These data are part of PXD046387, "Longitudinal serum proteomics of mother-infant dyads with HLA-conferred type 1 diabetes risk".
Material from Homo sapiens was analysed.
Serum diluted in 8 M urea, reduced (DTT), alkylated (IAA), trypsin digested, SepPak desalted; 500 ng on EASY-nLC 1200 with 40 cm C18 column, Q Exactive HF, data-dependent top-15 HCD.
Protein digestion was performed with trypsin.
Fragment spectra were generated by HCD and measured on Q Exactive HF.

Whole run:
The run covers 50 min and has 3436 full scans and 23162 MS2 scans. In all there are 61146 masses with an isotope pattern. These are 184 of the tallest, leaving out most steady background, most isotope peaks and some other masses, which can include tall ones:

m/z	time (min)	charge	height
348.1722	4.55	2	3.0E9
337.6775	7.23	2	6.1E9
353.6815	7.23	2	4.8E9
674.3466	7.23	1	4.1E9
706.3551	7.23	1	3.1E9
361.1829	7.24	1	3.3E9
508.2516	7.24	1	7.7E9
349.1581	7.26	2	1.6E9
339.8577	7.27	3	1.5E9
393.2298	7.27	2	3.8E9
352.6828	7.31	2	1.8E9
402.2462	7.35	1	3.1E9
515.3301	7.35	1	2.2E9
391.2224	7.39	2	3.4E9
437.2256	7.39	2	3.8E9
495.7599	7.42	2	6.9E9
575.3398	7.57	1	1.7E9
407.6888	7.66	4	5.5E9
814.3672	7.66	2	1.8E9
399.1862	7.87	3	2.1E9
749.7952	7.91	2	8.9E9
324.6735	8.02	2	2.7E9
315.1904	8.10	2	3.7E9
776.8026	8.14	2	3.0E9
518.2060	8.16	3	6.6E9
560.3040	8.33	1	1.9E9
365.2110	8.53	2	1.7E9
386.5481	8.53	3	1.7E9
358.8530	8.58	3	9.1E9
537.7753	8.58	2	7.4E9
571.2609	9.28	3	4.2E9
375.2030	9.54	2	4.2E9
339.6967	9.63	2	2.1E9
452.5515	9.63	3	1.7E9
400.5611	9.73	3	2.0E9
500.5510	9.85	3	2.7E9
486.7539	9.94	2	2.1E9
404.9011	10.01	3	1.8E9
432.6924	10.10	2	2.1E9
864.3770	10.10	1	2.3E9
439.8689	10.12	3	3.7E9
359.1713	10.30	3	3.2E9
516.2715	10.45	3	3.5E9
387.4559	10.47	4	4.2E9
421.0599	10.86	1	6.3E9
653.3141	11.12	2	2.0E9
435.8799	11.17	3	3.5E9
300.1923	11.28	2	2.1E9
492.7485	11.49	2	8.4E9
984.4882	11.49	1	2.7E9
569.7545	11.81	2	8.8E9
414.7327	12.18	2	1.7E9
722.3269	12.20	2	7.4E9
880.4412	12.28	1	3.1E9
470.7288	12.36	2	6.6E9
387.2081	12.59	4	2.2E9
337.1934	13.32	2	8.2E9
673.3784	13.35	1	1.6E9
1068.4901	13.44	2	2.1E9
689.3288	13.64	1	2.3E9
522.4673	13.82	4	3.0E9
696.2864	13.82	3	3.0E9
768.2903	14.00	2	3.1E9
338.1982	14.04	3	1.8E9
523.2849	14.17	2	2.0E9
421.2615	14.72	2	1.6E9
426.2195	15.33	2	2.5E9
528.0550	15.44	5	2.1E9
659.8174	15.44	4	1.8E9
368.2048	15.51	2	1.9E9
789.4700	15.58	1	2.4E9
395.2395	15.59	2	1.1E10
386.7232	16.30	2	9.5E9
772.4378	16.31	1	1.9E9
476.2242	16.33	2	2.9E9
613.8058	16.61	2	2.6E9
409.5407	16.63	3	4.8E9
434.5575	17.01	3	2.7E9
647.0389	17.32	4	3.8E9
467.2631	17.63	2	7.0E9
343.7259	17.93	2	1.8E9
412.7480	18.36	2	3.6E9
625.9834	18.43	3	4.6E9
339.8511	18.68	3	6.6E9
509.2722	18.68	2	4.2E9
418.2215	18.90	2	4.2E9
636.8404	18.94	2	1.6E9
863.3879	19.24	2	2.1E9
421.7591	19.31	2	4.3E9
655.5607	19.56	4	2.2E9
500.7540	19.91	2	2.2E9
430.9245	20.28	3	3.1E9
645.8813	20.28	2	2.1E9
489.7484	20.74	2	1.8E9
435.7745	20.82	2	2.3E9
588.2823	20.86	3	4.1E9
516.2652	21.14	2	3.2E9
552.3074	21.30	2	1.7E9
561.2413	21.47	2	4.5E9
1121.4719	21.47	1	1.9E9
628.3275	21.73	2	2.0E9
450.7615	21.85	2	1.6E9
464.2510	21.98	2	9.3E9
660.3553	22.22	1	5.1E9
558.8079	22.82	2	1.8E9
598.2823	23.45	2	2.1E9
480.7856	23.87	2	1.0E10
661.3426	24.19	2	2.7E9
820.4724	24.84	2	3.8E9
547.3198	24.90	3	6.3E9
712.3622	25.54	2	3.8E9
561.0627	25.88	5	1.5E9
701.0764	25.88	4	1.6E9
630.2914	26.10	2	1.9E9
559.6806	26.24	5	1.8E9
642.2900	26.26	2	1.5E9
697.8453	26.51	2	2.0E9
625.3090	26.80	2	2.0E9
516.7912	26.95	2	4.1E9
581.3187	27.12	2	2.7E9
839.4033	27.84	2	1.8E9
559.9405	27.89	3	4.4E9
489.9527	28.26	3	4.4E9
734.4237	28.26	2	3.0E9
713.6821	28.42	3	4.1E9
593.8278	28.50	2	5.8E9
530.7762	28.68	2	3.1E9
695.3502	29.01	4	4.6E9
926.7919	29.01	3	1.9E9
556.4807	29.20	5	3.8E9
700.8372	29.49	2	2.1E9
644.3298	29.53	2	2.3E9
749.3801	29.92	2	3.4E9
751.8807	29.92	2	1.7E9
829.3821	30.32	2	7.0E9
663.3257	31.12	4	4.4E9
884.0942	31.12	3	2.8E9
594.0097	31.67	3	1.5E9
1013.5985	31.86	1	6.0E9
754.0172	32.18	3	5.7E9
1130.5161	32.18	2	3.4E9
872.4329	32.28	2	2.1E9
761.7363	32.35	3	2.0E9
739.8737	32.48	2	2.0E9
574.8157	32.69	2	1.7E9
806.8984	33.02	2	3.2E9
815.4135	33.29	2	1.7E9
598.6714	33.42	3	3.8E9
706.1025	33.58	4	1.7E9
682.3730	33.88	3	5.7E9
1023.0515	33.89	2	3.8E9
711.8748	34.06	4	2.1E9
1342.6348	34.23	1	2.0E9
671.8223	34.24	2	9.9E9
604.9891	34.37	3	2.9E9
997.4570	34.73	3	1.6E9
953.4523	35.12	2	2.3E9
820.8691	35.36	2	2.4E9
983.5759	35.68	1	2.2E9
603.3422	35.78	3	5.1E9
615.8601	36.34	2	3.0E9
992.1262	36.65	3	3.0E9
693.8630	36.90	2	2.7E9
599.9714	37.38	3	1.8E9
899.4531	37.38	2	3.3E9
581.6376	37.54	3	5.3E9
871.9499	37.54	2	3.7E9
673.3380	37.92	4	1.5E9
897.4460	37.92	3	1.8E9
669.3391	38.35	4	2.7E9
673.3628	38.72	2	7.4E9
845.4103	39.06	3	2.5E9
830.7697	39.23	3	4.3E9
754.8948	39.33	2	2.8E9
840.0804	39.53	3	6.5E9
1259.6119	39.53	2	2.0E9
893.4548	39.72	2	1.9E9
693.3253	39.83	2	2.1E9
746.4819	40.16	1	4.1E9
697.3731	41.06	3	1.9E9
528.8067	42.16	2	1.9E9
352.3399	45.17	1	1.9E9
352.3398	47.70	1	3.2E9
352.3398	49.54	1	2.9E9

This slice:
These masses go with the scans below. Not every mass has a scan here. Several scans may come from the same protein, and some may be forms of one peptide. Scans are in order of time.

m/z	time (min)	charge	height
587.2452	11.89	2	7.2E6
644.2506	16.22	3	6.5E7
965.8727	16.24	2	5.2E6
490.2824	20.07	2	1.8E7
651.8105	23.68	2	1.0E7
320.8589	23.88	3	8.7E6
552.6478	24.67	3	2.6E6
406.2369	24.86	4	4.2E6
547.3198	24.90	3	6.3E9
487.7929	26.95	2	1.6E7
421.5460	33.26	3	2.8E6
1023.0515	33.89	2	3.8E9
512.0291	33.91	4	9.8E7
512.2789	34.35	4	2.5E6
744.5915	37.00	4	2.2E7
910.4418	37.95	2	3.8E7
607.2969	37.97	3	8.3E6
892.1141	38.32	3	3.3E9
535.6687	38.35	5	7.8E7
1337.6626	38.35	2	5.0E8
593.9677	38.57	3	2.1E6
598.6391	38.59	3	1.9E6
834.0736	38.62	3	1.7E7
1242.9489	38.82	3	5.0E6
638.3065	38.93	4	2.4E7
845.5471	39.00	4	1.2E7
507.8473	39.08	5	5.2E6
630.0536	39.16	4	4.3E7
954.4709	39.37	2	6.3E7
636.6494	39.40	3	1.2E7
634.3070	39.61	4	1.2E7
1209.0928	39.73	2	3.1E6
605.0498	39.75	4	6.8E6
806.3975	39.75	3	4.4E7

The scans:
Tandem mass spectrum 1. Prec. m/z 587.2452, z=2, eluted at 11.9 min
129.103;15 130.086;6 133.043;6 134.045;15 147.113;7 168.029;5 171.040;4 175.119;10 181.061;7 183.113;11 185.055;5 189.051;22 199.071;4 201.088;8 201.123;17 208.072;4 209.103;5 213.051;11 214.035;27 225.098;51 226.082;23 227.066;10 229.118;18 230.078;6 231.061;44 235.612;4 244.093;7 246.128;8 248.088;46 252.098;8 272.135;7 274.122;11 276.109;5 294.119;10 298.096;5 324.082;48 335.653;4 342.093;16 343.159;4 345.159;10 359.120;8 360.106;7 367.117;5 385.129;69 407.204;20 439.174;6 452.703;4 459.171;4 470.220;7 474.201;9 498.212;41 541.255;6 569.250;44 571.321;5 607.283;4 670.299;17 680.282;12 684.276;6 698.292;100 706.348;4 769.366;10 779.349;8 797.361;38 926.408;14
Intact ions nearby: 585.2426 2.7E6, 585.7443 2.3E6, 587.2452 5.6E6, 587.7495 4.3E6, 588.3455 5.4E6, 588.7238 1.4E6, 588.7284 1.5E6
Peptide call: SHC(+57.02)IAEVEND
Reliability: 0.99
Peak annotations: {"134.045": "y1", "248.088": "y2", "225.098": "b2", "385.129": "b3", "498.212": "b4", "569.250": "b5", "698.292": "b6", "797.361": "b7", "926.408": "b8", "230.078": "y2-H2O", "231.061": "y2-NH3", "359.120": "y3-H2O", "360.106": "y3-NH3", "459.171": "y4-NH3", "367.117": "b3-H2O", "680.282": "b6-H2O", "779.349": "b7-H2O", "470.220": "a4", "541.255": "a5", "670.299": "a6", "769.366": "a7", "201.088": "int. AE", "201.123": "int. EV-CO", "226.082": "int. EN-H2O", "229.118": "int. EV", "244.093": "int. EN", "246.128": "int. C(+57.02)I-CO", "274.122": "int. C(+57.02)I", "298.096": "int. HC(+57.02)", "343.159": "int. VEN", "345.159": "int. C(+57.02)IA", "474.201": "int. C(+57.02)IAE", "133.043": "Imm-C(cam)"}

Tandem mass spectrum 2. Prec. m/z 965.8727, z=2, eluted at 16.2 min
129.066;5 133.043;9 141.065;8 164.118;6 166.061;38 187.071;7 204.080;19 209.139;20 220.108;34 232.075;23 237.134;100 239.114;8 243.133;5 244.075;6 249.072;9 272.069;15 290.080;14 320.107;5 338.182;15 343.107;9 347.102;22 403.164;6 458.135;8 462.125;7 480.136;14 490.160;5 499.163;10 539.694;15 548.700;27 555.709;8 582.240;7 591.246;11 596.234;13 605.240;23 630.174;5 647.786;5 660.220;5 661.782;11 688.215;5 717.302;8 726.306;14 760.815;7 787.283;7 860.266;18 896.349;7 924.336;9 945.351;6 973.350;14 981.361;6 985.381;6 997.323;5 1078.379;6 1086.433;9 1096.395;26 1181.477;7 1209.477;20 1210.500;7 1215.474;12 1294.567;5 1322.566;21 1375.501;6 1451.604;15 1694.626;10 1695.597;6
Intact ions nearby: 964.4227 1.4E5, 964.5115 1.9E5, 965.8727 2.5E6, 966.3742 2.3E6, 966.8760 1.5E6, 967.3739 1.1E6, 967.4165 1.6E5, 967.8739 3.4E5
Peptide call: VHTEC(+57.02)C(+57.02)HGDLLEC(+57.02)ADD
Reliability: 0.99
Peak annotations: {"249.072": "y2", "320.107": "y3", "480.136": "y4", "1694.626": "y14", "237.134": "b2", "338.182": "b3", "787.283": "b6", "924.336": "b7", "981.361": "b8", "1096.395": "b9", "548.700": "b9++", "1209.477": "b10", "605.240": "b10++", "1322.566": "b11", "661.782": "b11++", "1451.604": "b12", "726.306": "b12++", "462.125": "y4-H2O", "1078.379": "b9-H2O", "539.694": "b9-H2O++", "596.234": "b10-H2O++", "717.302": "b12-H2O++", "209.139": "a2", "896.349": "a7", "1181.477": "a10", "1294.567": "a11", "187.071": "int. AD", "204.080": "int. C(+57.02)A-CO", "232.075": "int. C(+57.02)A", "239.114": "int. HT", "243.133": "int. LE", "272.069": "int. EC(+57.02)-H2O", "290.080": "int. EC(+57.02)", "347.102": "int. C(+57.02)AD", "403.164": "int. LEC(+57.02)", "133.043": "Imm-C(cam)"}

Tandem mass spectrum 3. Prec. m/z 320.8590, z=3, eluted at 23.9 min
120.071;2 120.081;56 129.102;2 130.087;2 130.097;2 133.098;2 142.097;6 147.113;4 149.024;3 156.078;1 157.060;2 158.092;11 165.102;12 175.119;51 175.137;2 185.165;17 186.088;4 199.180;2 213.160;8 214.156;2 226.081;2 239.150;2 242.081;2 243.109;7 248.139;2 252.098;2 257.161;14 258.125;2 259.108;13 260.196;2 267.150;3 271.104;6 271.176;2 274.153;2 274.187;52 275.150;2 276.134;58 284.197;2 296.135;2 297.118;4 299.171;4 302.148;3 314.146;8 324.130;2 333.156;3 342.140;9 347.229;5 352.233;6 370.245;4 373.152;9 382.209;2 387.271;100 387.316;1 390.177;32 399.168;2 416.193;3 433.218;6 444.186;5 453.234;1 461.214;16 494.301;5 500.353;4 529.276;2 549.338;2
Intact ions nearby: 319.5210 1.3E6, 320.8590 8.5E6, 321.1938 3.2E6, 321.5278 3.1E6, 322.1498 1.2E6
Peptide call: FQNALLVR
Reliability: 0.50
Close rivals: FQNALIVR (0.50)
I/L variants: identical fragment masses.
Peak annotations (top candidate): {"175.119": "y1", "274.187": "y2", "387.271": "y3", "500.353": "y4", "276.134": "b2", "390.177": "b3", "461.214": "b4", "158.092": "y1-NH3", "257.161": "y2-NH3", "370.245": "y3-NH3", "258.125": "b2-H2O", "259.108": "b2-NH3", "373.152": "b3-NH3", "444.186": "b4-NH3", "248.139": "a2", "433.218": "a4", "185.165": "int. LV-CO", "186.088": "int. NA", "213.160": "int. LV", "243.109": "int. QN", "299.171": "int. NAL", "314.146": "int. QNA", "120.081": "Imm-F"}

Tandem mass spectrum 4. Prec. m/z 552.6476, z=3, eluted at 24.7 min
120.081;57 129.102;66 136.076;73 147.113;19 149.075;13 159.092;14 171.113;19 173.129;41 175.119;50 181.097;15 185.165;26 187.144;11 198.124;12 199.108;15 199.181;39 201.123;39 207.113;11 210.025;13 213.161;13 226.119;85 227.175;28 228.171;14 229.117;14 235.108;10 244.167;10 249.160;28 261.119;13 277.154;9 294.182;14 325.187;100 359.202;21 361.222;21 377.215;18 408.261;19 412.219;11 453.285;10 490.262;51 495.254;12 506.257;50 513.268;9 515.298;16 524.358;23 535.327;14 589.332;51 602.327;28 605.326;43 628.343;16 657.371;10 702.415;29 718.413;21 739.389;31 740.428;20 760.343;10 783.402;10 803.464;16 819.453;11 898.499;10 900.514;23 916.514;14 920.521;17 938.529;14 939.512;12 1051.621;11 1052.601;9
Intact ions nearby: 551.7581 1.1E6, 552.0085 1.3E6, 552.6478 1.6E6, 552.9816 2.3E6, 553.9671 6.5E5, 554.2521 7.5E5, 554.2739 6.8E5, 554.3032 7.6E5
Peptide call: no reliable match

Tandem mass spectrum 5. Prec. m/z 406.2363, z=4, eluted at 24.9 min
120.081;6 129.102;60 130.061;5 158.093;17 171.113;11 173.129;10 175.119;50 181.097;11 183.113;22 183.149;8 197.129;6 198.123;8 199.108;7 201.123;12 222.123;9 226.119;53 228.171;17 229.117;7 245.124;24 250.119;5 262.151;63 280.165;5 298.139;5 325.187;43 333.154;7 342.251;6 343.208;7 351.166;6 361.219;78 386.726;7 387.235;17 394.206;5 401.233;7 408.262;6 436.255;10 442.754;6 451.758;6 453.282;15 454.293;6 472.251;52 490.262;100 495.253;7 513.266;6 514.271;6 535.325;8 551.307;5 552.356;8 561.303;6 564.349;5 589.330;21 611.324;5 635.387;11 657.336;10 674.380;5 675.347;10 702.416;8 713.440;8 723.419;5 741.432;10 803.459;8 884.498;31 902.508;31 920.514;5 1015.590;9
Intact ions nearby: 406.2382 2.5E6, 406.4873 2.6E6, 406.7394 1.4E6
Peptide call: KVPQVST(-18.01)PTLVEVSR
Reliability: 0.45
Close rivals: KVPQVS(-18.01)TPTLVEVSR (0.30); KVPQVSTPT(-18.01)LVEVSR (0.15)
Too few site-determining ions to place the modification firmly.
Peak annotations (top candidate): {"175.119": "y1", "262.151": "y2", "361.219": "y3", "490.262": "y4", "589.330": "y5", "702.416": "y6", "803.459": "y7", "228.171": "b2", "453.282": "b4", "552.356": "b5", "920.514": "b9", "158.093": "y1-NH3", "245.124": "y2-NH3", "343.208": "y3-H2O", "472.251": "y4-H2O", "436.255": "b4-NH3", "535.325": "b5-NH3", "401.233": "b8-H2O++", "902.508": "b9-H2O", "451.758": "b9-H2O++", "1015.590": "b10-H2O", "171.113": "int. PT-CO", "181.097": "int. T(-18.01)P", "197.129": "int. VP", "198.123": "int. PQ-CO", "199.108": "int. PT", "201.123": "int. VE-CO", "226.119": "int. PQ", "229.117": "int. VE", "325.187": "int. VPQ", "495.253": "int. PQVST(-18.01)"}

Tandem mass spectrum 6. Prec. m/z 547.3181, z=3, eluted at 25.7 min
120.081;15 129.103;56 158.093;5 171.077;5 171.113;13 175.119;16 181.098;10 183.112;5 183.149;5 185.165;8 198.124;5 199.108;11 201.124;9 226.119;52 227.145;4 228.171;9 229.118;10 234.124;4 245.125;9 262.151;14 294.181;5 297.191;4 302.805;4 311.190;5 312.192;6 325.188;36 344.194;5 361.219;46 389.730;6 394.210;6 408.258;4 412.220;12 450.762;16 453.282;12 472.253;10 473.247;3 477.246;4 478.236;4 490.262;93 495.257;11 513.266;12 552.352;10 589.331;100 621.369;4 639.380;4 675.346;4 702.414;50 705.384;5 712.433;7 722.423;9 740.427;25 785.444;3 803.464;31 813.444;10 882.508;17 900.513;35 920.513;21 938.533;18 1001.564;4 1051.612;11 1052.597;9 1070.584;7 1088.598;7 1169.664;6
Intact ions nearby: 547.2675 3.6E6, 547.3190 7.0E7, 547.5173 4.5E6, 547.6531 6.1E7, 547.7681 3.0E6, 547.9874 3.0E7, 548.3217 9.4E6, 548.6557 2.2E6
Peptide call: KVPQVSTPTLVEVSR
Reliability: 0.99
Peak annotations: {"175.119": "y1", "262.151": "y2", "361.219": "y3", "490.262": "y4", "589.331": "y5", "702.414": "y6", "803.464": "y7", "900.513": "y8", "450.762": "y8++", "1001.564": "y9", "1088.598": "y10", "228.171": "b2", "453.282": "b4", "227.145": "b4++", "552.352": "b5", "639.380": "b6", "740.427": "b7", "938.533": "b9", "1051.612": "b10", "158.093": "y1-NH3", "245.125": "y2-NH3", "344.194": "y3-NH3", "472.253": "y4-H2O", "785.444": "y7-H2O", "882.508": "y8-H2O", "1070.584": "y10-H2O", "1169.664": "y11-H2O", "621.369": "b6-H2O", "311.190": "b6-H2O++", "722.423": "b7-H2O", "920.513": "b9-H2O", "712.433": "a7", "171.113": "int. TP-CO", "181.098": "int. TP-H2O", "198.124": "int. PQ-CO", "199.108": "int. TP", "201.124": "int. VE-CO", "226.119": "int. PQ", "229.118": "int. VE", "294.181": "int. PTL-H2O", "312.192": "int. PTL", "325.188": "int. VPQ", "412.220": "int. PQVS", "513.266": "int. PQVST"}

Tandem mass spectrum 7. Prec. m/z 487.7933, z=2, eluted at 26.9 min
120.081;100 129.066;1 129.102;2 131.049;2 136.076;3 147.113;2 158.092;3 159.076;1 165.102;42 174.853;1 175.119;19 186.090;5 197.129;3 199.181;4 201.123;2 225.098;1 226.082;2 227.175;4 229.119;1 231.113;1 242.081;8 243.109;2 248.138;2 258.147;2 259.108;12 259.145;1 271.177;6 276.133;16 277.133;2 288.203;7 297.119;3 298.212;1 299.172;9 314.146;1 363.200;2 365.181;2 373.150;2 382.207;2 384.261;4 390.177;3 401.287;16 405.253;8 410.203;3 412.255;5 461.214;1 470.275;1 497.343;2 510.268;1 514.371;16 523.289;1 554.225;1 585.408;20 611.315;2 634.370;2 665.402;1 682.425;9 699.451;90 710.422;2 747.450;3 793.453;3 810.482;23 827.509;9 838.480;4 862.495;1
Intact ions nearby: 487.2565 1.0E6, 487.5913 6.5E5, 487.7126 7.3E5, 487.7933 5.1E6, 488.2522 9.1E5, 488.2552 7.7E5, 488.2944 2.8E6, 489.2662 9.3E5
Peptide call: unassigned

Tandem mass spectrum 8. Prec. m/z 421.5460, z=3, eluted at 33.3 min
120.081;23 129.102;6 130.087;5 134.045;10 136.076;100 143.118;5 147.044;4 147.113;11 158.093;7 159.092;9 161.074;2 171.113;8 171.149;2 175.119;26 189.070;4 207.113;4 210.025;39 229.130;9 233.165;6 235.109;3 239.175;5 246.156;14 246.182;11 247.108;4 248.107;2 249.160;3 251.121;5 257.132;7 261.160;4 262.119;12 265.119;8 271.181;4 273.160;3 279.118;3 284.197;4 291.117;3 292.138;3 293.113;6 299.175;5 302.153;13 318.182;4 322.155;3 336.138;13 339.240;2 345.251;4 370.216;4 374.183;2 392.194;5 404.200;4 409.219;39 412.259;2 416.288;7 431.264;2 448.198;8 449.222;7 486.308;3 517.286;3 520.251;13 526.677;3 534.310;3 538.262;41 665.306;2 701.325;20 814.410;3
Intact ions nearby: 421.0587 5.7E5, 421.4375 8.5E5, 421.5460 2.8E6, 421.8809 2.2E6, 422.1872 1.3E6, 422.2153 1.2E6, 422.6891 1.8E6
Peptide call: LGMFLYEYAR
Reliability: 0.99
Peak annotations: {"175.119": "y1", "246.156": "y2", "409.219": "y3", "538.262": "y4", "701.325": "y5", "814.410": "y6", "171.113": "b2", "302.153": "b3", "449.222": "b4", "158.093": "y1-NH3", "229.130": "y2-NH3", "392.194": "y3-NH3", "520.251": "y4-H2O", "143.118": "a2", "161.074": "int. GM-CO", "189.070": "int. GM", "207.113": "int. YA-CO", "233.165": "int. FL-CO", "235.109": "int. YA", "251.121": "int. MF-CO", "261.160": "int. FL", "265.119": "int. YE-CO", "279.118": "int. MF", "293.113": "int. YE", "336.138": "int. GMF", "120.081": "Imm-F", "136.076": "Imm-Y"}

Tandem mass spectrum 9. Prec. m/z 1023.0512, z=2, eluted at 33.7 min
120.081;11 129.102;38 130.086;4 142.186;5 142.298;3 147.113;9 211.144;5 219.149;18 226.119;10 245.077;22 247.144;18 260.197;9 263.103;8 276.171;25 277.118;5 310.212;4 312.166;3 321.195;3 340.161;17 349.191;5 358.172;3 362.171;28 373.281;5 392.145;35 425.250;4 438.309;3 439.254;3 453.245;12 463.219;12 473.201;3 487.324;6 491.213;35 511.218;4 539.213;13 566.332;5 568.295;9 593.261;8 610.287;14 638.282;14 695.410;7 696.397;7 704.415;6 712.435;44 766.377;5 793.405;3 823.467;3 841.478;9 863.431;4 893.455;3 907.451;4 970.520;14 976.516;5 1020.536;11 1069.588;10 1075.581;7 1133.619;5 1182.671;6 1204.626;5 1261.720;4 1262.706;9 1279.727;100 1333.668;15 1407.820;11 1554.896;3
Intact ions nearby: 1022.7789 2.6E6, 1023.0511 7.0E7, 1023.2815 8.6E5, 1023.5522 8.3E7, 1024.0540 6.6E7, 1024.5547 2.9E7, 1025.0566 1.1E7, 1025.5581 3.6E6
Peptide call: VFDEFKPLVEEPQNLIK
Reliability: 0.99
Peak annotations: {"147.113": "y1", "260.197": "y2", "373.281": "y3", "487.324": "y4", "712.435": "y6", "841.478": "y7", "970.520": "y8", "1069.588": "y9", "1182.671": "y10", "1279.727": "y11", "1407.820": "y12", "704.415": "y12++", "1554.896": "y13", "247.144": "b2", "362.171": "b3", "491.213": "b4", "638.282": "b5", "766.377": "b6", "863.431": "b7", "976.516": "b8", "1075.581": "b9", "1204.626": "b10", "1333.668": "b11", "893.455": "b15++", "129.102": "y1-H2O", "130.086": "y1-NH3", "695.410": "y6-NH3", "823.467": "y7-H2O", "1261.720": "y11-H2O", "1262.706": "y11-NH3", "473.201": "b4-H2O", "219.149": "a2", "463.219": "a4", "610.287": "a5", "211.144": "int. PL", "226.119": "int. PQ", "245.077": "int. DE", "263.103": "int. FD", "276.171": "int. FK", "277.118": "int. EF", "310.212": "int. PLV", "340.161": "int. PQN", "392.145": "int. FDE", "438.309": "int. KPLV", "439.254": "int. PLVE", "453.245": "int. PQNL", "539.213": "int. FDEF", "566.332": "int. PQNLI", "568.295": "int. PLVEE", "120.081": "Imm-F"}

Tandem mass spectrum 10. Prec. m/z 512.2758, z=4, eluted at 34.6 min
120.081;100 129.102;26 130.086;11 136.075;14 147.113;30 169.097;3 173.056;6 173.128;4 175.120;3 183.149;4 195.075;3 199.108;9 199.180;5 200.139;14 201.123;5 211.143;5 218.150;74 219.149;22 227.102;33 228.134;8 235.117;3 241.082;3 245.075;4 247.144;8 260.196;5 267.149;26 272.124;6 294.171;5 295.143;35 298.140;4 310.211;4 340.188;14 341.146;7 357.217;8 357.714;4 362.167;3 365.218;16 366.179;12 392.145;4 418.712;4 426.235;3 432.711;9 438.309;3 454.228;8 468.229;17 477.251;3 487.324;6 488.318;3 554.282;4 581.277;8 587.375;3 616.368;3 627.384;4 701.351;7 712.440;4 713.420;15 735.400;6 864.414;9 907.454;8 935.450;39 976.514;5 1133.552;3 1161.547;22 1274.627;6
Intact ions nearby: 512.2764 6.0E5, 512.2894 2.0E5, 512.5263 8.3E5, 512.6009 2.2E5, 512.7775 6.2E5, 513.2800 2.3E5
Against scan 9, this peptide measures about 0.99 Da heavier. The peaks in common include scan 9's b2, b3, b8, y1, y2 and y4. Moved by the same mass: scan 9's y6 to 713.420.
Peptide call: VFDEFKPLVEEPQ(+0.98)NLIK
Reliability: 0.80
Close rivals: VFDEFKPLVEEPQN(+0.98)LIK (0.20)
Too few site-determining ions to place the modification firmly.
Peak annotations (top candidate): {"147.113": "y1", "260.196": "y2", "487.324": "y4", "616.368": "y5", "713.420": "y6", "357.217": "y6++", "247.144": "b2", "362.167": "b3", "976.514": "b8", "129.102": "y1-H2O", "130.086": "y1-NH3", "477.251": "y8-H2O++", "219.149": "a2", "310.211": "int. PLV", "341.146": "int. PQ(+0.98)N", "392.145": "int. FDE", "438.309": "int. KPLV", "454.228": "int. PQ(+0.98)NL", "120.081": "Imm-F"}

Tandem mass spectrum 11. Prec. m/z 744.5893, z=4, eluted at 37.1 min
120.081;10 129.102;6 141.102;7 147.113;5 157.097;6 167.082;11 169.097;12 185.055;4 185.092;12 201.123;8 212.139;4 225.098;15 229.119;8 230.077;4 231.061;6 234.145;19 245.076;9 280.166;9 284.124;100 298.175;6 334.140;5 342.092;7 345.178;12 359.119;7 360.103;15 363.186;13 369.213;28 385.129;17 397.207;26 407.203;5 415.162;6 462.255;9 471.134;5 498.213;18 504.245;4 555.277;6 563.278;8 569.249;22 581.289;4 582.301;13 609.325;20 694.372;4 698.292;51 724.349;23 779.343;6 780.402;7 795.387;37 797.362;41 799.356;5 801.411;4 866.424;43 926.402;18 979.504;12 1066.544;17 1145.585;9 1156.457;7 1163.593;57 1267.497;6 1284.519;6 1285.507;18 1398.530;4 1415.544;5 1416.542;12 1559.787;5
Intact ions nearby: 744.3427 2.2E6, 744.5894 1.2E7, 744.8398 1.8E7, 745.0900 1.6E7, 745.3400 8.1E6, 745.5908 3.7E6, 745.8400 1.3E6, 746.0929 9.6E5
Against scan 1, this peptide measures about 1801.85 Da heavier. Recurring here: scan 1's b2, b3, b4, b5, b6, b7 and b8.
Peptide call: SHC(+57.02)IAEVEN(+0.98)DEMPADLPSLAADFVESK
Reliability: 0.95
Peak annotations: {"147.113": "y1", "234.145": "y2", "363.186": "y3", "462.255": "y4", "609.325": "y5", "724.349": "y6", "795.387": "y7", "866.424": "y8", "979.504": "y9", "1066.544": "y10", "1163.593": "y11", "582.301": "y11++", "1559.787": "y15", "780.402": "y15++", "225.098": "b2", "385.129": "b3", "498.213": "b4", "569.249": "b5", "698.292": "b6", "797.362": "b7", "926.402": "b8", "1156.457": "b10", "1285.507": "b11", "1416.542": "b12", "129.102": "y1-H2O", "345.178": "y3-H2O", "1145.585": "y11-H2O", "779.343": "b7-H2O", "1267.497": "b11-H2O", "1398.530": "b12-H2O", "141.102": "int. PA-CO", "157.097": "int. PS-CO", "167.082": "int. PS-H2O", "169.097": "int. PA", "185.092": "int. PS", "201.123": "int. SL", "229.119": "int. EV", "231.061": "int. N(+0.98)D", "245.076": "int. EN(+0.98)", "280.166": "int. LPS-H2O", "284.124": "int. PAD", "298.175": "int. LPS", "334.140": "int. ADF", "342.092": "int. EN(+0.98)D-H2O", "360.103": "int. EN(+0.98)D", "369.213": "int. PSLA", "397.207": "int. PADL", "415.162": "int. MPAD", "555.277": "int. PSLAAD", "581.289": "int. PADLPS", "120.081": "Imm-F"}

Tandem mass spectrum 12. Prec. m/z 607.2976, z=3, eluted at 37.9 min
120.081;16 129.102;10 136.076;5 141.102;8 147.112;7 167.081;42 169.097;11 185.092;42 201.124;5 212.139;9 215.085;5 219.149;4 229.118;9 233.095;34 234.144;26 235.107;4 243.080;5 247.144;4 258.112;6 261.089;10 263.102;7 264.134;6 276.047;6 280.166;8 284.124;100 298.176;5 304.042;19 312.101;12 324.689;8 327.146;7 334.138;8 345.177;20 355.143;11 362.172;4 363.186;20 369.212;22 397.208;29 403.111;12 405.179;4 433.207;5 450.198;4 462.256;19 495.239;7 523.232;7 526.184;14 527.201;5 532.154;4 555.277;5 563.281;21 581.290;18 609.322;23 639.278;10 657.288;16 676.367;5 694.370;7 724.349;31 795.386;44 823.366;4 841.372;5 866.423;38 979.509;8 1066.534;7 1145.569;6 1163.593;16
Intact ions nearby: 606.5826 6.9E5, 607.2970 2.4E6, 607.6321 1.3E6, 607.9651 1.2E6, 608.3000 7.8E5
Relative to scan 11, this peptide measures about 1155.46 Da lighter. Shared peaks include scan 11's y4, y5, y6, y7, y8, y9, y10 and y11. Shifted by that mass: scan 11's b12 to 261.089 (b2 here).
Peptide call: EMPADLPSLAADFVESK
Reliability: 0.99
Peak annotations: {"147.112": "y1", "234.144": "y2", "363.186": "y3", "462.256": "y4", "609.322": "y5", "724.349": "y6", "795.386": "y7", "866.423": "y8", "979.509": "y9", "1066.534": "y10", "1163.593": "y11", "261.089": "b2", "657.288": "b6", "841.372": "b8", "129.102": "y1-H2O", "345.177": "y3-H2O", "1145.569": "y11-H2O", "243.080": "b2-H2O", "639.278": "b6-H2O", "823.366": "b8-H2O", "233.095": "a2", "141.102": "int. PA-CO", "167.081": "int. PS-H2O", "169.097": "int. PA", "185.092": "int. PS", "201.124": "int. SL", "219.149": "int. FV-CO", "229.118": "int. DL", "235.107": "int. DF-CO", "247.144": "int. FV", "263.102": "int. DF", "280.166": "int. LPS-H2O", "284.124": "int. PAD", "298.176": "int. LPS", "334.138": "int. ADF", "362.172": "int. DFV", "369.212": "int. PSLA", "397.208": "int. PADL", "405.179": "int. AADF", "433.207": "int. ADFV", "555.277": "int. PSLAAD", "581.290": "int. PADLPS", "120.081": "Imm-F"}

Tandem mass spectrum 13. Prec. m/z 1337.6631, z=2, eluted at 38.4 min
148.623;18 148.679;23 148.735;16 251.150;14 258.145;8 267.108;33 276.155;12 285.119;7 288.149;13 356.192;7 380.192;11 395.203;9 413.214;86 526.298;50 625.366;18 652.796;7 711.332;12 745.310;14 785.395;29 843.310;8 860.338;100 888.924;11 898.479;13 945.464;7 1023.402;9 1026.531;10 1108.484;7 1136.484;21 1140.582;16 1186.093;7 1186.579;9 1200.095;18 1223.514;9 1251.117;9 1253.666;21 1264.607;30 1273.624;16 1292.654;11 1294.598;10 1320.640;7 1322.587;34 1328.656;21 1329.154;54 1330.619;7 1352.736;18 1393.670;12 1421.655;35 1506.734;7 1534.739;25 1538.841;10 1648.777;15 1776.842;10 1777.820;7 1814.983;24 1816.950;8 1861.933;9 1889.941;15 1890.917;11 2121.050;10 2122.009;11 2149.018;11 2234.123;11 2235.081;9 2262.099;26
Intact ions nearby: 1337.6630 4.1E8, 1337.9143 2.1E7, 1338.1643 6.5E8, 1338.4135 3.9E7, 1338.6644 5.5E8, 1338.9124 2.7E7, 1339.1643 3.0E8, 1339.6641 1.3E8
Peptide call: RMPC(+57.02)AEDYLSVVLNQLC(+57.02)VLHEK
Reliability: 0.99
Peak annotations: {"276.155": "y2", "413.214": "y3", "526.298": "y4", "625.366": "y5", "785.395": "y6", "898.479": "y7", "1026.531": "y8", "1140.582": "y9", "1253.666": "y10", "1352.736": "y11", "1538.841": "y13", "1814.983": "y15", "288.149": "b2", "745.310": "b6", "860.338": "b7", "1023.402": "b8", "1136.484": "b9", "1223.514": "b10", "1322.587": "b11", "1421.655": "b12", "711.332": "b12++", "1534.739": "b13", "1648.777": "b14", "1776.842": "b15", "888.924": "b15++", "945.464": "b16++", "2149.018": "b18", "2262.099": "b19", "1200.095": "b20++", "1264.607": "b21++", "258.145": "y2-H2O", "395.203": "y3-H2O", "843.310": "b7-NH3", "652.796": "b11-H2O++", "1108.484": "a9", "1294.598": "a11", "1506.734": "a13", "2234.123": "a19", "1328.656": "p-H2O++", "1329.154": "p-NH3++", "251.150": "int. LH", "267.108": "int. HE", "356.192": "int. LNQ", "380.192": "int. LHE"}

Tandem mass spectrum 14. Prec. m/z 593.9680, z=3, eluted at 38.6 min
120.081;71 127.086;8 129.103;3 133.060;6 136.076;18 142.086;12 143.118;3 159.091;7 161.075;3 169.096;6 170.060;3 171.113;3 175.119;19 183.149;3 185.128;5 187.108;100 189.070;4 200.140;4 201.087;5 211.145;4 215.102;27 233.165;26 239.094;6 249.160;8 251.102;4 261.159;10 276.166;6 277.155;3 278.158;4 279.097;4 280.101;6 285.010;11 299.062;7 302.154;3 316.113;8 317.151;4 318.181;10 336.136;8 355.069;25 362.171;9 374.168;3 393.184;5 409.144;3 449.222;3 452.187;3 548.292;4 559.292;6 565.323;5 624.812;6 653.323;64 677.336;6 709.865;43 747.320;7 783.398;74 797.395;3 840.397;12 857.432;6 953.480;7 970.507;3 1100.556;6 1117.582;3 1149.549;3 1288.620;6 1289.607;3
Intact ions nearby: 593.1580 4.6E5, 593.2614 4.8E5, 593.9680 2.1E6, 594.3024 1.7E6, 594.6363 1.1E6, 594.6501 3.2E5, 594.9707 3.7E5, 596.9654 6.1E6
Peptide call: DVFLGMFLYEYARR
Reliability: 0.99
Peak annotations: {"175.119": "y1", "565.323": "y4", "857.432": "y6", "970.507": "y7", "1117.582": "y8", "559.292": "y8++", "624.812": "y9++", "653.323": "y10++", "709.865": "y11++", "783.398": "y12++", "215.102": "b2", "362.171": "b3", "548.292": "y4-NH3", "677.336": "y5-NH3", "840.397": "y6-NH3", "953.480": "y7-NH3", "1100.556": "y8-NH3", "1288.620": "y10-NH3", "187.108": "a2", "143.118": "int. LG-CO", "161.075": "int. GM-CO", "171.113": "int. LG", "189.070": "int. GM", "233.165": "int. FL-CO", "249.160": "int. LY-CO", "261.159": "int. FL", "277.155": "int. LY", "302.154": "int. LGM", "318.181": "int. FLG", "336.136": "int. GMF", "449.222": "int. FLGM", "120.081": "Imm-F", "136.076": "Imm-Y"}

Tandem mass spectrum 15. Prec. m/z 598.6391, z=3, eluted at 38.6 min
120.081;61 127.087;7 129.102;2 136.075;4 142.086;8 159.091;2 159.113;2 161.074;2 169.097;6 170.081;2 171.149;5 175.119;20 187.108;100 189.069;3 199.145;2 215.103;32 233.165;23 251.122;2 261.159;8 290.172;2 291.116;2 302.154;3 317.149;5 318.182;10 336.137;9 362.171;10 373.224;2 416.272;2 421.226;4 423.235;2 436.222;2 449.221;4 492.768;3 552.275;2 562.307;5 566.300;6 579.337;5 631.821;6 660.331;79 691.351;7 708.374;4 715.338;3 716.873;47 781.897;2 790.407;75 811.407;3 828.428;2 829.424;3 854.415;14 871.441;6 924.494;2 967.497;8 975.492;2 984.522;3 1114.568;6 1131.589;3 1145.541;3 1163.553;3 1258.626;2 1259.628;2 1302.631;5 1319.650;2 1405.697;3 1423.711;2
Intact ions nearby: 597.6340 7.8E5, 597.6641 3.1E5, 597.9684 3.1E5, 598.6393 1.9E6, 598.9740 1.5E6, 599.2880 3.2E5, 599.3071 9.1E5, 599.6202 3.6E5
Against scan 14, the neutral mass is about 14.01 Da heavier. Shared peaks include that scan's b2, b3 and y1. Shifted by that mass, divided by the ion's charge: that scan's y4 to 579.337, y6 to 871.441, y7 to 984.522, y8 to 1131.589, y8++ to 566.300.
Peptide call: DVFLGMFLYEYAR(+14.02)R
Reliability: 0.85
Peak annotations: {"175.119": "y1", "416.272": "y3", "579.337": "y4", "290.172": "y4++", "708.374": "y5", "871.441": "y6", "436.222": "y6++", "984.522": "y7", "492.768": "y7++", "1131.589": "y8", "566.300": "y8++", "631.821": "y9++", "1319.650": "y10", "660.331": "y10++", "716.873": "y11++", "790.407": "y12++", "215.103": "b2", "362.171": "b3", "562.307": "y4-NH3", "691.351": "y5-NH3", "854.415": "y6-NH3", "967.497": "y7-NH3", "1114.568": "y8-NH3", "1302.631": "y10-NH3", "781.897": "y12-NH3++", "187.108": "a2", "161.074": "int. GM-CO", "189.069": "int. GM", "233.165": "int. FL-CO", "261.159": "int. FL", "302.154": "int. LGM", "318.182": "int. FLG", "336.137": "int. GMF", "449.221": "int. FLGM", "120.081": "Imm-F", "136.075": "Imm-Y"}

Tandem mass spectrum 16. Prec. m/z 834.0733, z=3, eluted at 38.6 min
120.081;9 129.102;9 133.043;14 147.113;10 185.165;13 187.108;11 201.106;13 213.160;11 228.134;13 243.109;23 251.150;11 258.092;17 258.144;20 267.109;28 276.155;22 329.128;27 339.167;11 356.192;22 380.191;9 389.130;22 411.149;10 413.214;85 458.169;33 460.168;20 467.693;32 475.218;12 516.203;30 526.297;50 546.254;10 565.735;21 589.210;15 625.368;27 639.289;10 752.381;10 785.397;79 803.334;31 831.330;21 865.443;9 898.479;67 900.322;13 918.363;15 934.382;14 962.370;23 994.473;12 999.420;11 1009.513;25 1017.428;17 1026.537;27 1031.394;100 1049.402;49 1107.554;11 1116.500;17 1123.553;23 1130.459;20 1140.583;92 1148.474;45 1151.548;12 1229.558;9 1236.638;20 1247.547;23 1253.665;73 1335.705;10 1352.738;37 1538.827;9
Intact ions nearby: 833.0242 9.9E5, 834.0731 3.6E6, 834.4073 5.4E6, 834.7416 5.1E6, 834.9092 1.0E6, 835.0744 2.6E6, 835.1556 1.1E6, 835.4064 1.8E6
Compared with scan 13, the neutral mass is about 174.11 Da lighter. Recurring here: that scan's y5, y6, y7, y8, y9, y10, y11 and y13. Shifted by that mass: scan 13's b9 to 962.370 (b8 here), b10 to 1049.402 (b9 here), b11 to 1148.474 (b10 here), b12 to 1247.547 (b11 here).
Peptide call: MPC(+57.02)AED(-18.01)YLSVVLNQLC(+57.02)VLHEK
Reliability: 0.75
Close rivals: MPC(+57.02)AE(-18.01)DYLSVVLNQLC(+57.02)VLHEK (0.05)
Too few site-determining ions to place the modification firmly.
Peak annotations (top candidate): {"147.113": "y1", "276.155": "y2", "413.214": "y3", "526.297": "y4", "625.368": "y5", "785.397": "y6", "898.479": "y7", "1026.537": "y8", "1140.583": "y9", "1253.665": "y10", "1352.738": "y11", "1538.827": "y13", "389.130": "b3", "460.168": "b4", "589.210": "b5", "962.370": "b8", "1049.402": "b9", "1148.474": "b10", "1247.547": "b11", "129.102": "y1-H2O", "258.144": "y2-H2O", "1009.513": "y8-NH3", "1123.553": "y9-NH3", "1236.638": "y10-NH3", "1335.705": "y11-NH3", "1031.394": "b9-H2O", "1130.459": "b10-H2O", "201.106": "a2", "934.382": "a8", "185.165": "int. VL-CO", "187.108": "int. SV", "213.160": "int. VL", "228.134": "int. LN", "243.109": "int. NQ", "251.150": "int. LH", "258.092": "int. PC(+57.02)", "267.109": "int. HE", "329.128": "int. PC(+57.02)A", "356.192": "int. LNQ", "380.191": "int. LHE", "458.169": "int. PC(+57.02)AE", "133.043": "Imm-C(cam)"}

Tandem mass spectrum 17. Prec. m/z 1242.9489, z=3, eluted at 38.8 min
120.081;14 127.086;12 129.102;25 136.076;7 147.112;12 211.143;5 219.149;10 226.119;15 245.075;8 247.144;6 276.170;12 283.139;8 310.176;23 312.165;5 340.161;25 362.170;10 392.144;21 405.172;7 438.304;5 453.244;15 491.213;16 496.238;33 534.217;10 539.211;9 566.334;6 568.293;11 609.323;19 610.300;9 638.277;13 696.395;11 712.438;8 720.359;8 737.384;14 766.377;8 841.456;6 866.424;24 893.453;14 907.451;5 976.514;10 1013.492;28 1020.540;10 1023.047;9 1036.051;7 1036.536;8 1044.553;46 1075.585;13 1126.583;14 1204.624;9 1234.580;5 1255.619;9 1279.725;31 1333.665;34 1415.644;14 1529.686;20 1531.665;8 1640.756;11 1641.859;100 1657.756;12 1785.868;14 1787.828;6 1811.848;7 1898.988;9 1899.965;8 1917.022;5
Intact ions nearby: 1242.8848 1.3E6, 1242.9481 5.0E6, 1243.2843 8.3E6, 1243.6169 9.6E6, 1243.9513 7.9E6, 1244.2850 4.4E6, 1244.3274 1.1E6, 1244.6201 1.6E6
Peptide call: no peptide assigned

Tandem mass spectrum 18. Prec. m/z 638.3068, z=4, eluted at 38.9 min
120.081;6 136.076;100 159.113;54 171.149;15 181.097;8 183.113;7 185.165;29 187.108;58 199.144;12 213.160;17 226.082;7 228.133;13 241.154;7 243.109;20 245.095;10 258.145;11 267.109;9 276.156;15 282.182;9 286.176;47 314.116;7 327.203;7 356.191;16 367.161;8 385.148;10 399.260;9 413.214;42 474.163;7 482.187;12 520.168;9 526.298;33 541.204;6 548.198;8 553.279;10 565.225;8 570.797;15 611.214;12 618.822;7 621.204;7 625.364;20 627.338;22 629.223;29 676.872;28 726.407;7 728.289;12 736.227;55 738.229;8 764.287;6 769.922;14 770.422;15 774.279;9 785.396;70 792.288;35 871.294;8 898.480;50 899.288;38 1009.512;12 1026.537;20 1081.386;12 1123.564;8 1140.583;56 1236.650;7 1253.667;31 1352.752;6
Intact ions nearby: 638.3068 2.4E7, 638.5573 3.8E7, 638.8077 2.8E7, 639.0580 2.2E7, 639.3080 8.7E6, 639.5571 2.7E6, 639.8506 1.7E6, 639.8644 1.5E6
Against scan 13, this peptide measures about 124.11 Da lighter. Recurring here: scan 13's y3, y4, y5, y6, y7, y8, y9 and y10. Shifted by that mass: that scan's b6 to 621.204 (b5 here), b7 to 736.227 (b6 here), b8 to 899.288 (b7 here).
Peptide call: M(+15.99)P(+15.99)C(+57.02)AEDYLSVVLNQLC(+57.02)VLHEK
Reliability: 0.60
Peak annotations: {"276.156": "y2", "413.214": "y3", "526.298": "y4", "625.364": "y5", "785.396": "y6", "898.480": "y7", "1026.537": "y8", "1140.583": "y9", "570.797": "y9++", "1253.667": "y10", "627.338": "y10++", "676.872": "y11++", "726.407": "y12++", "769.922": "y13++", "621.204": "b5", "736.227": "b6", "899.288": "b7", "258.145": "y2-H2O", "1009.512": "y8-NH3", "1123.564": "y9-NH3", "1236.650": "y10-NH3", "618.822": "y10-NH3++", "1081.386": "b9-H2O", "871.294": "a7", "159.113": "int. SV-CO", "171.149": "int. VV-CO", "185.165": "int. VL-CO", "187.108": "int. SV", "199.144": "int. VV", "213.160": "int. VL", "228.133": "int. LN", "243.109": "int. NQ", "267.109": "int. HE", "286.176": "int. SVV", "327.203": "int. VLN", "356.191": "int. LNQ", "399.260": "int. LSVV", "474.163": "int. P(+15.99)C(+57.02)AE", "136.076": "Imm-Y", "770.422": "y13++ isotope"}

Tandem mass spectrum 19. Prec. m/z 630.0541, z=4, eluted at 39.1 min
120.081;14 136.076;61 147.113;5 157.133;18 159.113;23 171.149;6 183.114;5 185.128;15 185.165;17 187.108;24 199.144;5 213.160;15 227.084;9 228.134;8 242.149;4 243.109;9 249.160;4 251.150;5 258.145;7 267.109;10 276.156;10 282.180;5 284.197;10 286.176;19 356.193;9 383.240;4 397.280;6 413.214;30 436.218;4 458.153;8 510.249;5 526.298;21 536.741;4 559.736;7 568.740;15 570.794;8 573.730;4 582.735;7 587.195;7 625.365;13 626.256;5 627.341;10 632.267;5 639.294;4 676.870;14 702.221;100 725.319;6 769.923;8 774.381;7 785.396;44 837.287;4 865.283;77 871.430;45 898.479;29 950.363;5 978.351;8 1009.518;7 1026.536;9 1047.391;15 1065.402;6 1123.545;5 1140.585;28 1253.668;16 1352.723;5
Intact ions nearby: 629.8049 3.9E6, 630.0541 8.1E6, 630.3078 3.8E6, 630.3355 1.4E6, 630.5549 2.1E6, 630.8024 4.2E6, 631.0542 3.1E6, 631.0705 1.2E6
Peptide call: no confident match

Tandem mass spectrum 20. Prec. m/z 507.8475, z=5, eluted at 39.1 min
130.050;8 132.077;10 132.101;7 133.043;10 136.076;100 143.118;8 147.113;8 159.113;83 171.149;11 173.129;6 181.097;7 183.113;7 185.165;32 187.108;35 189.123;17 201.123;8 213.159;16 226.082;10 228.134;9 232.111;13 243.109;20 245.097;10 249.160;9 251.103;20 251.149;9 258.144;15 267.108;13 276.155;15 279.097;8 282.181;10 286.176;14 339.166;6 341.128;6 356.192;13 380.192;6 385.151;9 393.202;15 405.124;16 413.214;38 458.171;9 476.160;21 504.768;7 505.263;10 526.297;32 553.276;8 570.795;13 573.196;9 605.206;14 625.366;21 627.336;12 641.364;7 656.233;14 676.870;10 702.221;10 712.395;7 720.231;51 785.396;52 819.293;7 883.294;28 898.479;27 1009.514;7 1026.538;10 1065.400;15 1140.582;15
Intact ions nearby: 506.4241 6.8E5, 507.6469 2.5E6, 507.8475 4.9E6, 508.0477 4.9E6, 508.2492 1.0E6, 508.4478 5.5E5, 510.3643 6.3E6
Peptide call: M(+15.99)PC(+57.02)AEDYLSVVLNQLC(+57.02)VLHEK via the M+1 peak
Reliability: 0.98
Peak annotations: {"147.113": "y1", "276.155": "y2", "413.214": "y3", "526.297": "y4", "625.366": "y5", "785.396": "y6", "393.202": "y6++", "898.479": "y7", "1026.538": "y8", "1140.582": "y9", "570.795": "y9++", "627.336": "y10++", "676.870": "y11++", "245.097": "b2", "405.124": "b3", "476.160": "b4", "605.206": "b5", "720.231": "b6", "883.294": "b7", "258.144": "y2-H2O", "1009.514": "y8-NH3", "504.768": "y8-H2O++", "505.263": "y8-NH3++", "181.097": "b2-CH4SO", "341.128": "b3-CH4SO", "656.233": "b6-CH4SO", "702.221": "b6-H2O", "819.293": "b7-CH4SO", "1065.400": "b9-H2O", "159.113": "int. SV-CO", "173.129": "int. LS-CO", "183.113": "int. LS-H2O", "185.165": "int. VL-CO", "187.108": "int. SV", "201.123": "int. LS", "213.159": "int. VL", "228.134": "int. LN", "243.109": "int. NQ", "251.103": "int. DY-CO", "251.149": "int. LH", "267.108": "int. HE", "279.097": "int. DY", "286.176": "int. SVV", "356.192": "int. LNQ", "380.192": "int. LHE", "458.171": "int. PC(+57.02)AE", "573.196": "int. PC(+57.02)AED", "133.043": "Imm-C(cam)", "136.076": "Imm-Y"}

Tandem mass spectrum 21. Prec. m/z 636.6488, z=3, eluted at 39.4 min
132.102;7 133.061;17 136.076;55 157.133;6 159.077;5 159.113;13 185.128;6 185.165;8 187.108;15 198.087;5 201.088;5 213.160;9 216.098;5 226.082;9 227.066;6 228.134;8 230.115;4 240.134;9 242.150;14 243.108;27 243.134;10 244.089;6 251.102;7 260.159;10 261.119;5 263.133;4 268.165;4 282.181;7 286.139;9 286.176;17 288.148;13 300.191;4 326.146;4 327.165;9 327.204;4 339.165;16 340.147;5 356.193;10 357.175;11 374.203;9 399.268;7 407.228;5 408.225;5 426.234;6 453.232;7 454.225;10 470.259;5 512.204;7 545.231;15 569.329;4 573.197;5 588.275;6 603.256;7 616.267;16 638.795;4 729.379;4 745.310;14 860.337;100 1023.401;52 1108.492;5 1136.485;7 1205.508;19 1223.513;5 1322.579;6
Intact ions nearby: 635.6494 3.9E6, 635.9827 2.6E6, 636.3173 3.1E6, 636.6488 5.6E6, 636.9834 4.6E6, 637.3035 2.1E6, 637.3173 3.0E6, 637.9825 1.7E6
Against scan 13, the neutral mass is about 766.39 Da lighter. The peaks in common include scan 13's b2, b6, b7, b8, b9, b10 and b11. Shifted by that mass: scan 13's y9 to 374.203 (y3 here).
Peptide call: RMPC(+57.02)AEDYLSVVLNQL
Reliability: 0.99
Peak annotations: {"132.102": "y1", "260.159": "y2", "374.203": "y3", "288.148": "b2", "545.231": "b4", "616.267": "b5", "745.310": "b6", "860.337": "b7", "1023.401": "b8", "512.204": "b8++", "1136.485": "b9", "1223.513": "b10", "1322.579": "b11", "242.150": "y2-H2O", "243.134": "y2-NH3", "356.193": "y3-H2O", "357.175": "y3-NH3", "470.259": "y4-NH3", "569.329": "y5-NH3", "1205.508": "b10-H2O", "603.256": "b10-H2O++", "588.275": "a5", "1108.492": "a9", "159.113": "int. SV-CO", "185.165": "int. VL-CO", "187.108": "int. SV", "201.088": "int. AE", "213.160": "int. VL", "228.134": "int. LN", "243.108": "int. NQ", "268.165": "int. SVV-H2O", "282.181": "int. LSV-H2O", "286.176": "int. SVV", "300.191": "int. LSV", "327.204": "int. VLN", "573.197": "int. PC(+57.02)AED", "136.076": "Imm-Y"}

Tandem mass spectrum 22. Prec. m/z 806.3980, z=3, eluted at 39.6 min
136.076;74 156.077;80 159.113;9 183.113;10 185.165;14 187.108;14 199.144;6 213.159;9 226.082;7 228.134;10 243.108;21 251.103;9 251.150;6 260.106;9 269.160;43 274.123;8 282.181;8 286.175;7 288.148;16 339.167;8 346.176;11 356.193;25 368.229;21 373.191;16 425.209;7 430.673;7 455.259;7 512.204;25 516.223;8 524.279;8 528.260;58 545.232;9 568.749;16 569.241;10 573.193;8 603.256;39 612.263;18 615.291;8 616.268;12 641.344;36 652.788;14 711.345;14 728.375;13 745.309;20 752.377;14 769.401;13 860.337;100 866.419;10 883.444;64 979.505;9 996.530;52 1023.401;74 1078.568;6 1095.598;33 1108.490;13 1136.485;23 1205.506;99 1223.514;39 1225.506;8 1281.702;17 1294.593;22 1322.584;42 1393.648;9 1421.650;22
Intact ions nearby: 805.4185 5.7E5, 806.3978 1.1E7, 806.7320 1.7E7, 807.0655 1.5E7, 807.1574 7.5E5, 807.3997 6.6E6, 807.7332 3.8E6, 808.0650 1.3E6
Relative to scan 13, this peptide measures about 257.14 Da lighter. Shared peaks include scan 13's b2, b6, b7, b8, b9, b10, b11 and b12. Shifted by that mass: scan 13's y3 to 156.077 (y1 here), y4 to 269.160 (y2 here), y5 to 368.229 (y3 here), y6 to 528.260 (y4 here), y7 to 641.344 (y5 here).
Peptide call: RMPC(+57.02)AEDYLSVVLNQLC(+57.02)VLH
Reliability: 0.99
Peak annotations: {"156.077": "y1", "269.160": "y2", "368.229": "y3", "528.260": "y4", "641.344": "y5", "769.401": "y6", "883.444": "y7", "996.530": "y8", "1095.598": "y9", "1281.702": "y11", "288.148": "b2", "545.232": "b4", "616.268": "b5", "745.309": "b6", "860.337": "b7", "430.673": "b7++", "1023.401": "b8", "512.204": "b8++", "1136.485": "b9", "568.749": "b9++", "1223.514": "b10", "612.263": "b10++", "1322.584": "b11", "1421.650": "b12", "251.150": "y2-H2O", "752.377": "y6-NH3", "866.419": "y7-NH3", "979.505": "y8-NH3", "1078.568": "y9-NH3", "1205.506": "b10-H2O", "603.256": "b10-H2O++", "652.788": "b11-H2O++", "1108.490": "a9", "1294.593": "a11", "159.113": "int. SV-CO", "185.165": "int. VL-CO", "187.108": "int. SV", "199.144": "int. VV", "213.159": "int. VL", "228.134": "int. LN", "243.108": "int. NQ", "260.106": "int. C(+57.02)V", "274.123": "int. LC(+57.02)", "286.175": "int. SVV", "356.193": "int. LNQ", "373.191": "int. LC(+57.02)V", "455.259": "int. VLNQ", "516.223": "int. NQLC(+57.02)", "573.193": "int. PC(+57.02)AED", "136.076": "Imm-Y"}

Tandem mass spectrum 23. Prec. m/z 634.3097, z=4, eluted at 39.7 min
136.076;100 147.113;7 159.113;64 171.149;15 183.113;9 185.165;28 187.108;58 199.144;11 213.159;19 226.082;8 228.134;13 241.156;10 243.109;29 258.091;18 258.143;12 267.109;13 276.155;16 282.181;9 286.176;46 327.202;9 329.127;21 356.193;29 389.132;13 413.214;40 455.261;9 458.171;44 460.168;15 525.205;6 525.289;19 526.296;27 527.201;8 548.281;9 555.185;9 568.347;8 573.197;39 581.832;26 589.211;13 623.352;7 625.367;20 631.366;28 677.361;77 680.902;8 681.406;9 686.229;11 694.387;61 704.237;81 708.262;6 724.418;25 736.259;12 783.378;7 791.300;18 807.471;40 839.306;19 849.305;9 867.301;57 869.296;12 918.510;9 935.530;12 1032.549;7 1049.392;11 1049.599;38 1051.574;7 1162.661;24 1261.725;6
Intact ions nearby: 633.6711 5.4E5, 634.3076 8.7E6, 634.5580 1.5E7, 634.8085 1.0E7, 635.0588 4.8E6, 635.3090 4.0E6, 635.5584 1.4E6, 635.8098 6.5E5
Peptide call: no peptide assigned

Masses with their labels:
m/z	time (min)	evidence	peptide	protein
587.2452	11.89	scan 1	SHC(+57.02)IAEVEND	ALB
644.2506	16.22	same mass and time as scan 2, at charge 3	VHTEC(+57.02)C(+57.02)HGDLLEC(+57.02)ADD	ALB
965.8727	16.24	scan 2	VHTEC(+57.02)C(+57.02)HGDLLEC(+57.02)ADD	ALB
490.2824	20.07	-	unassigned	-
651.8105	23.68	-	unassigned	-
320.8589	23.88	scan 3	FQNALLVR (I or L uncertain)	ALB
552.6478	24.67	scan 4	unassigned	-
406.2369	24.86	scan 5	KVPQVST(-18.01)PTLVEVSR (site uncertain)	ALB
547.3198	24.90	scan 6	KVPQVSTPTLVEVSR	ALB
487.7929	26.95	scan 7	unassigned	-
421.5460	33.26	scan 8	LGMFLYEYAR	ALB
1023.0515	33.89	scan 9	VFDEFKPLVEEPQNLIK	ALB
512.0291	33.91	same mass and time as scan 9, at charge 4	VFDEFKPLVEEPQNLIK	ALB
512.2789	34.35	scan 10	VFDEFKPLVEEPQ(+0.98)NLIK (site uncertain)	ALB
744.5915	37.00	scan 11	SHC(+57.02)IAEVEN(+0.98)DEMPADLPSLAADFVESK	ALB
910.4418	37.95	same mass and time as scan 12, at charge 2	EMPADLPSLAADFVESK	ALB
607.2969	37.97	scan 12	EMPADLPSLAADFVESK	ALB
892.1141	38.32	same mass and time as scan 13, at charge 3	RMPC(+57.02)AEDYLSVVLNQLC(+57.02)VLHEK	ALB
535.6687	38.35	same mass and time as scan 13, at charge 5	RMPC(+57.02)AEDYLSVVLNQLC(+57.02)VLHEK	ALB
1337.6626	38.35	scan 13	RMPC(+57.02)AEDYLSVVLNQLC(+57.02)VLHEK	ALB
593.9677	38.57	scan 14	DVFLGMFLYEYARR	ALB
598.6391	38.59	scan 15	DVFLGMFLYEYAR(+14.02)R	ALB
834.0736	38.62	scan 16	MPC(+57.02)AED(-18.01)YLSVVLNQLC(+57.02)VLHEK (uncertain)	ALB, if the peptide is right
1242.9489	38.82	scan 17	unassigned	-
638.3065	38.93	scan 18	M(+15.99)P(+15.99)C(+57.02)AEDYLSVVLNQLC(+57.02)VLHEK (uncertain)	ALB, if the peptide is right
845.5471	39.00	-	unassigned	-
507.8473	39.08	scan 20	M(+15.99)PC(+57.02)AEDYLSVVLNQLC(+57.02)VLHEK via the M+1 peak	ALB
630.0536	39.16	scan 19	unassigned	-
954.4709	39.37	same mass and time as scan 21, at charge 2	RMPC(+57.02)AEDYLSVVLNQL	ALB
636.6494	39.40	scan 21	RMPC(+57.02)AEDYLSVVLNQL	ALB
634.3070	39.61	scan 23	unassigned	-
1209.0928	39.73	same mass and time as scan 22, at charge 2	RMPC(+57.02)AEDYLSVVLNQLC(+57.02)VLH	ALB
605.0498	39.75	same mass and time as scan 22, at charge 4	RMPC(+57.02)AEDYLSVVLNQLC(+57.02)VLH	ALB
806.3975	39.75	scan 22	RMPC(+57.02)AEDYLSVVLNQLC(+57.02)VLH	ALB

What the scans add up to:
- Scans 1, 2, 3, 5, 6, 8, 9, 10, 11, 12, 13, 14, 15, 20, 21 and 22: 13 peptides of Albumin (ALB, P02768). These scans cover residues 265-280, 311-337, 348-361, 397-413, 427-434, 438-452 and 469-490 of its 609 residues. Scans 16 and 18 may belong here too.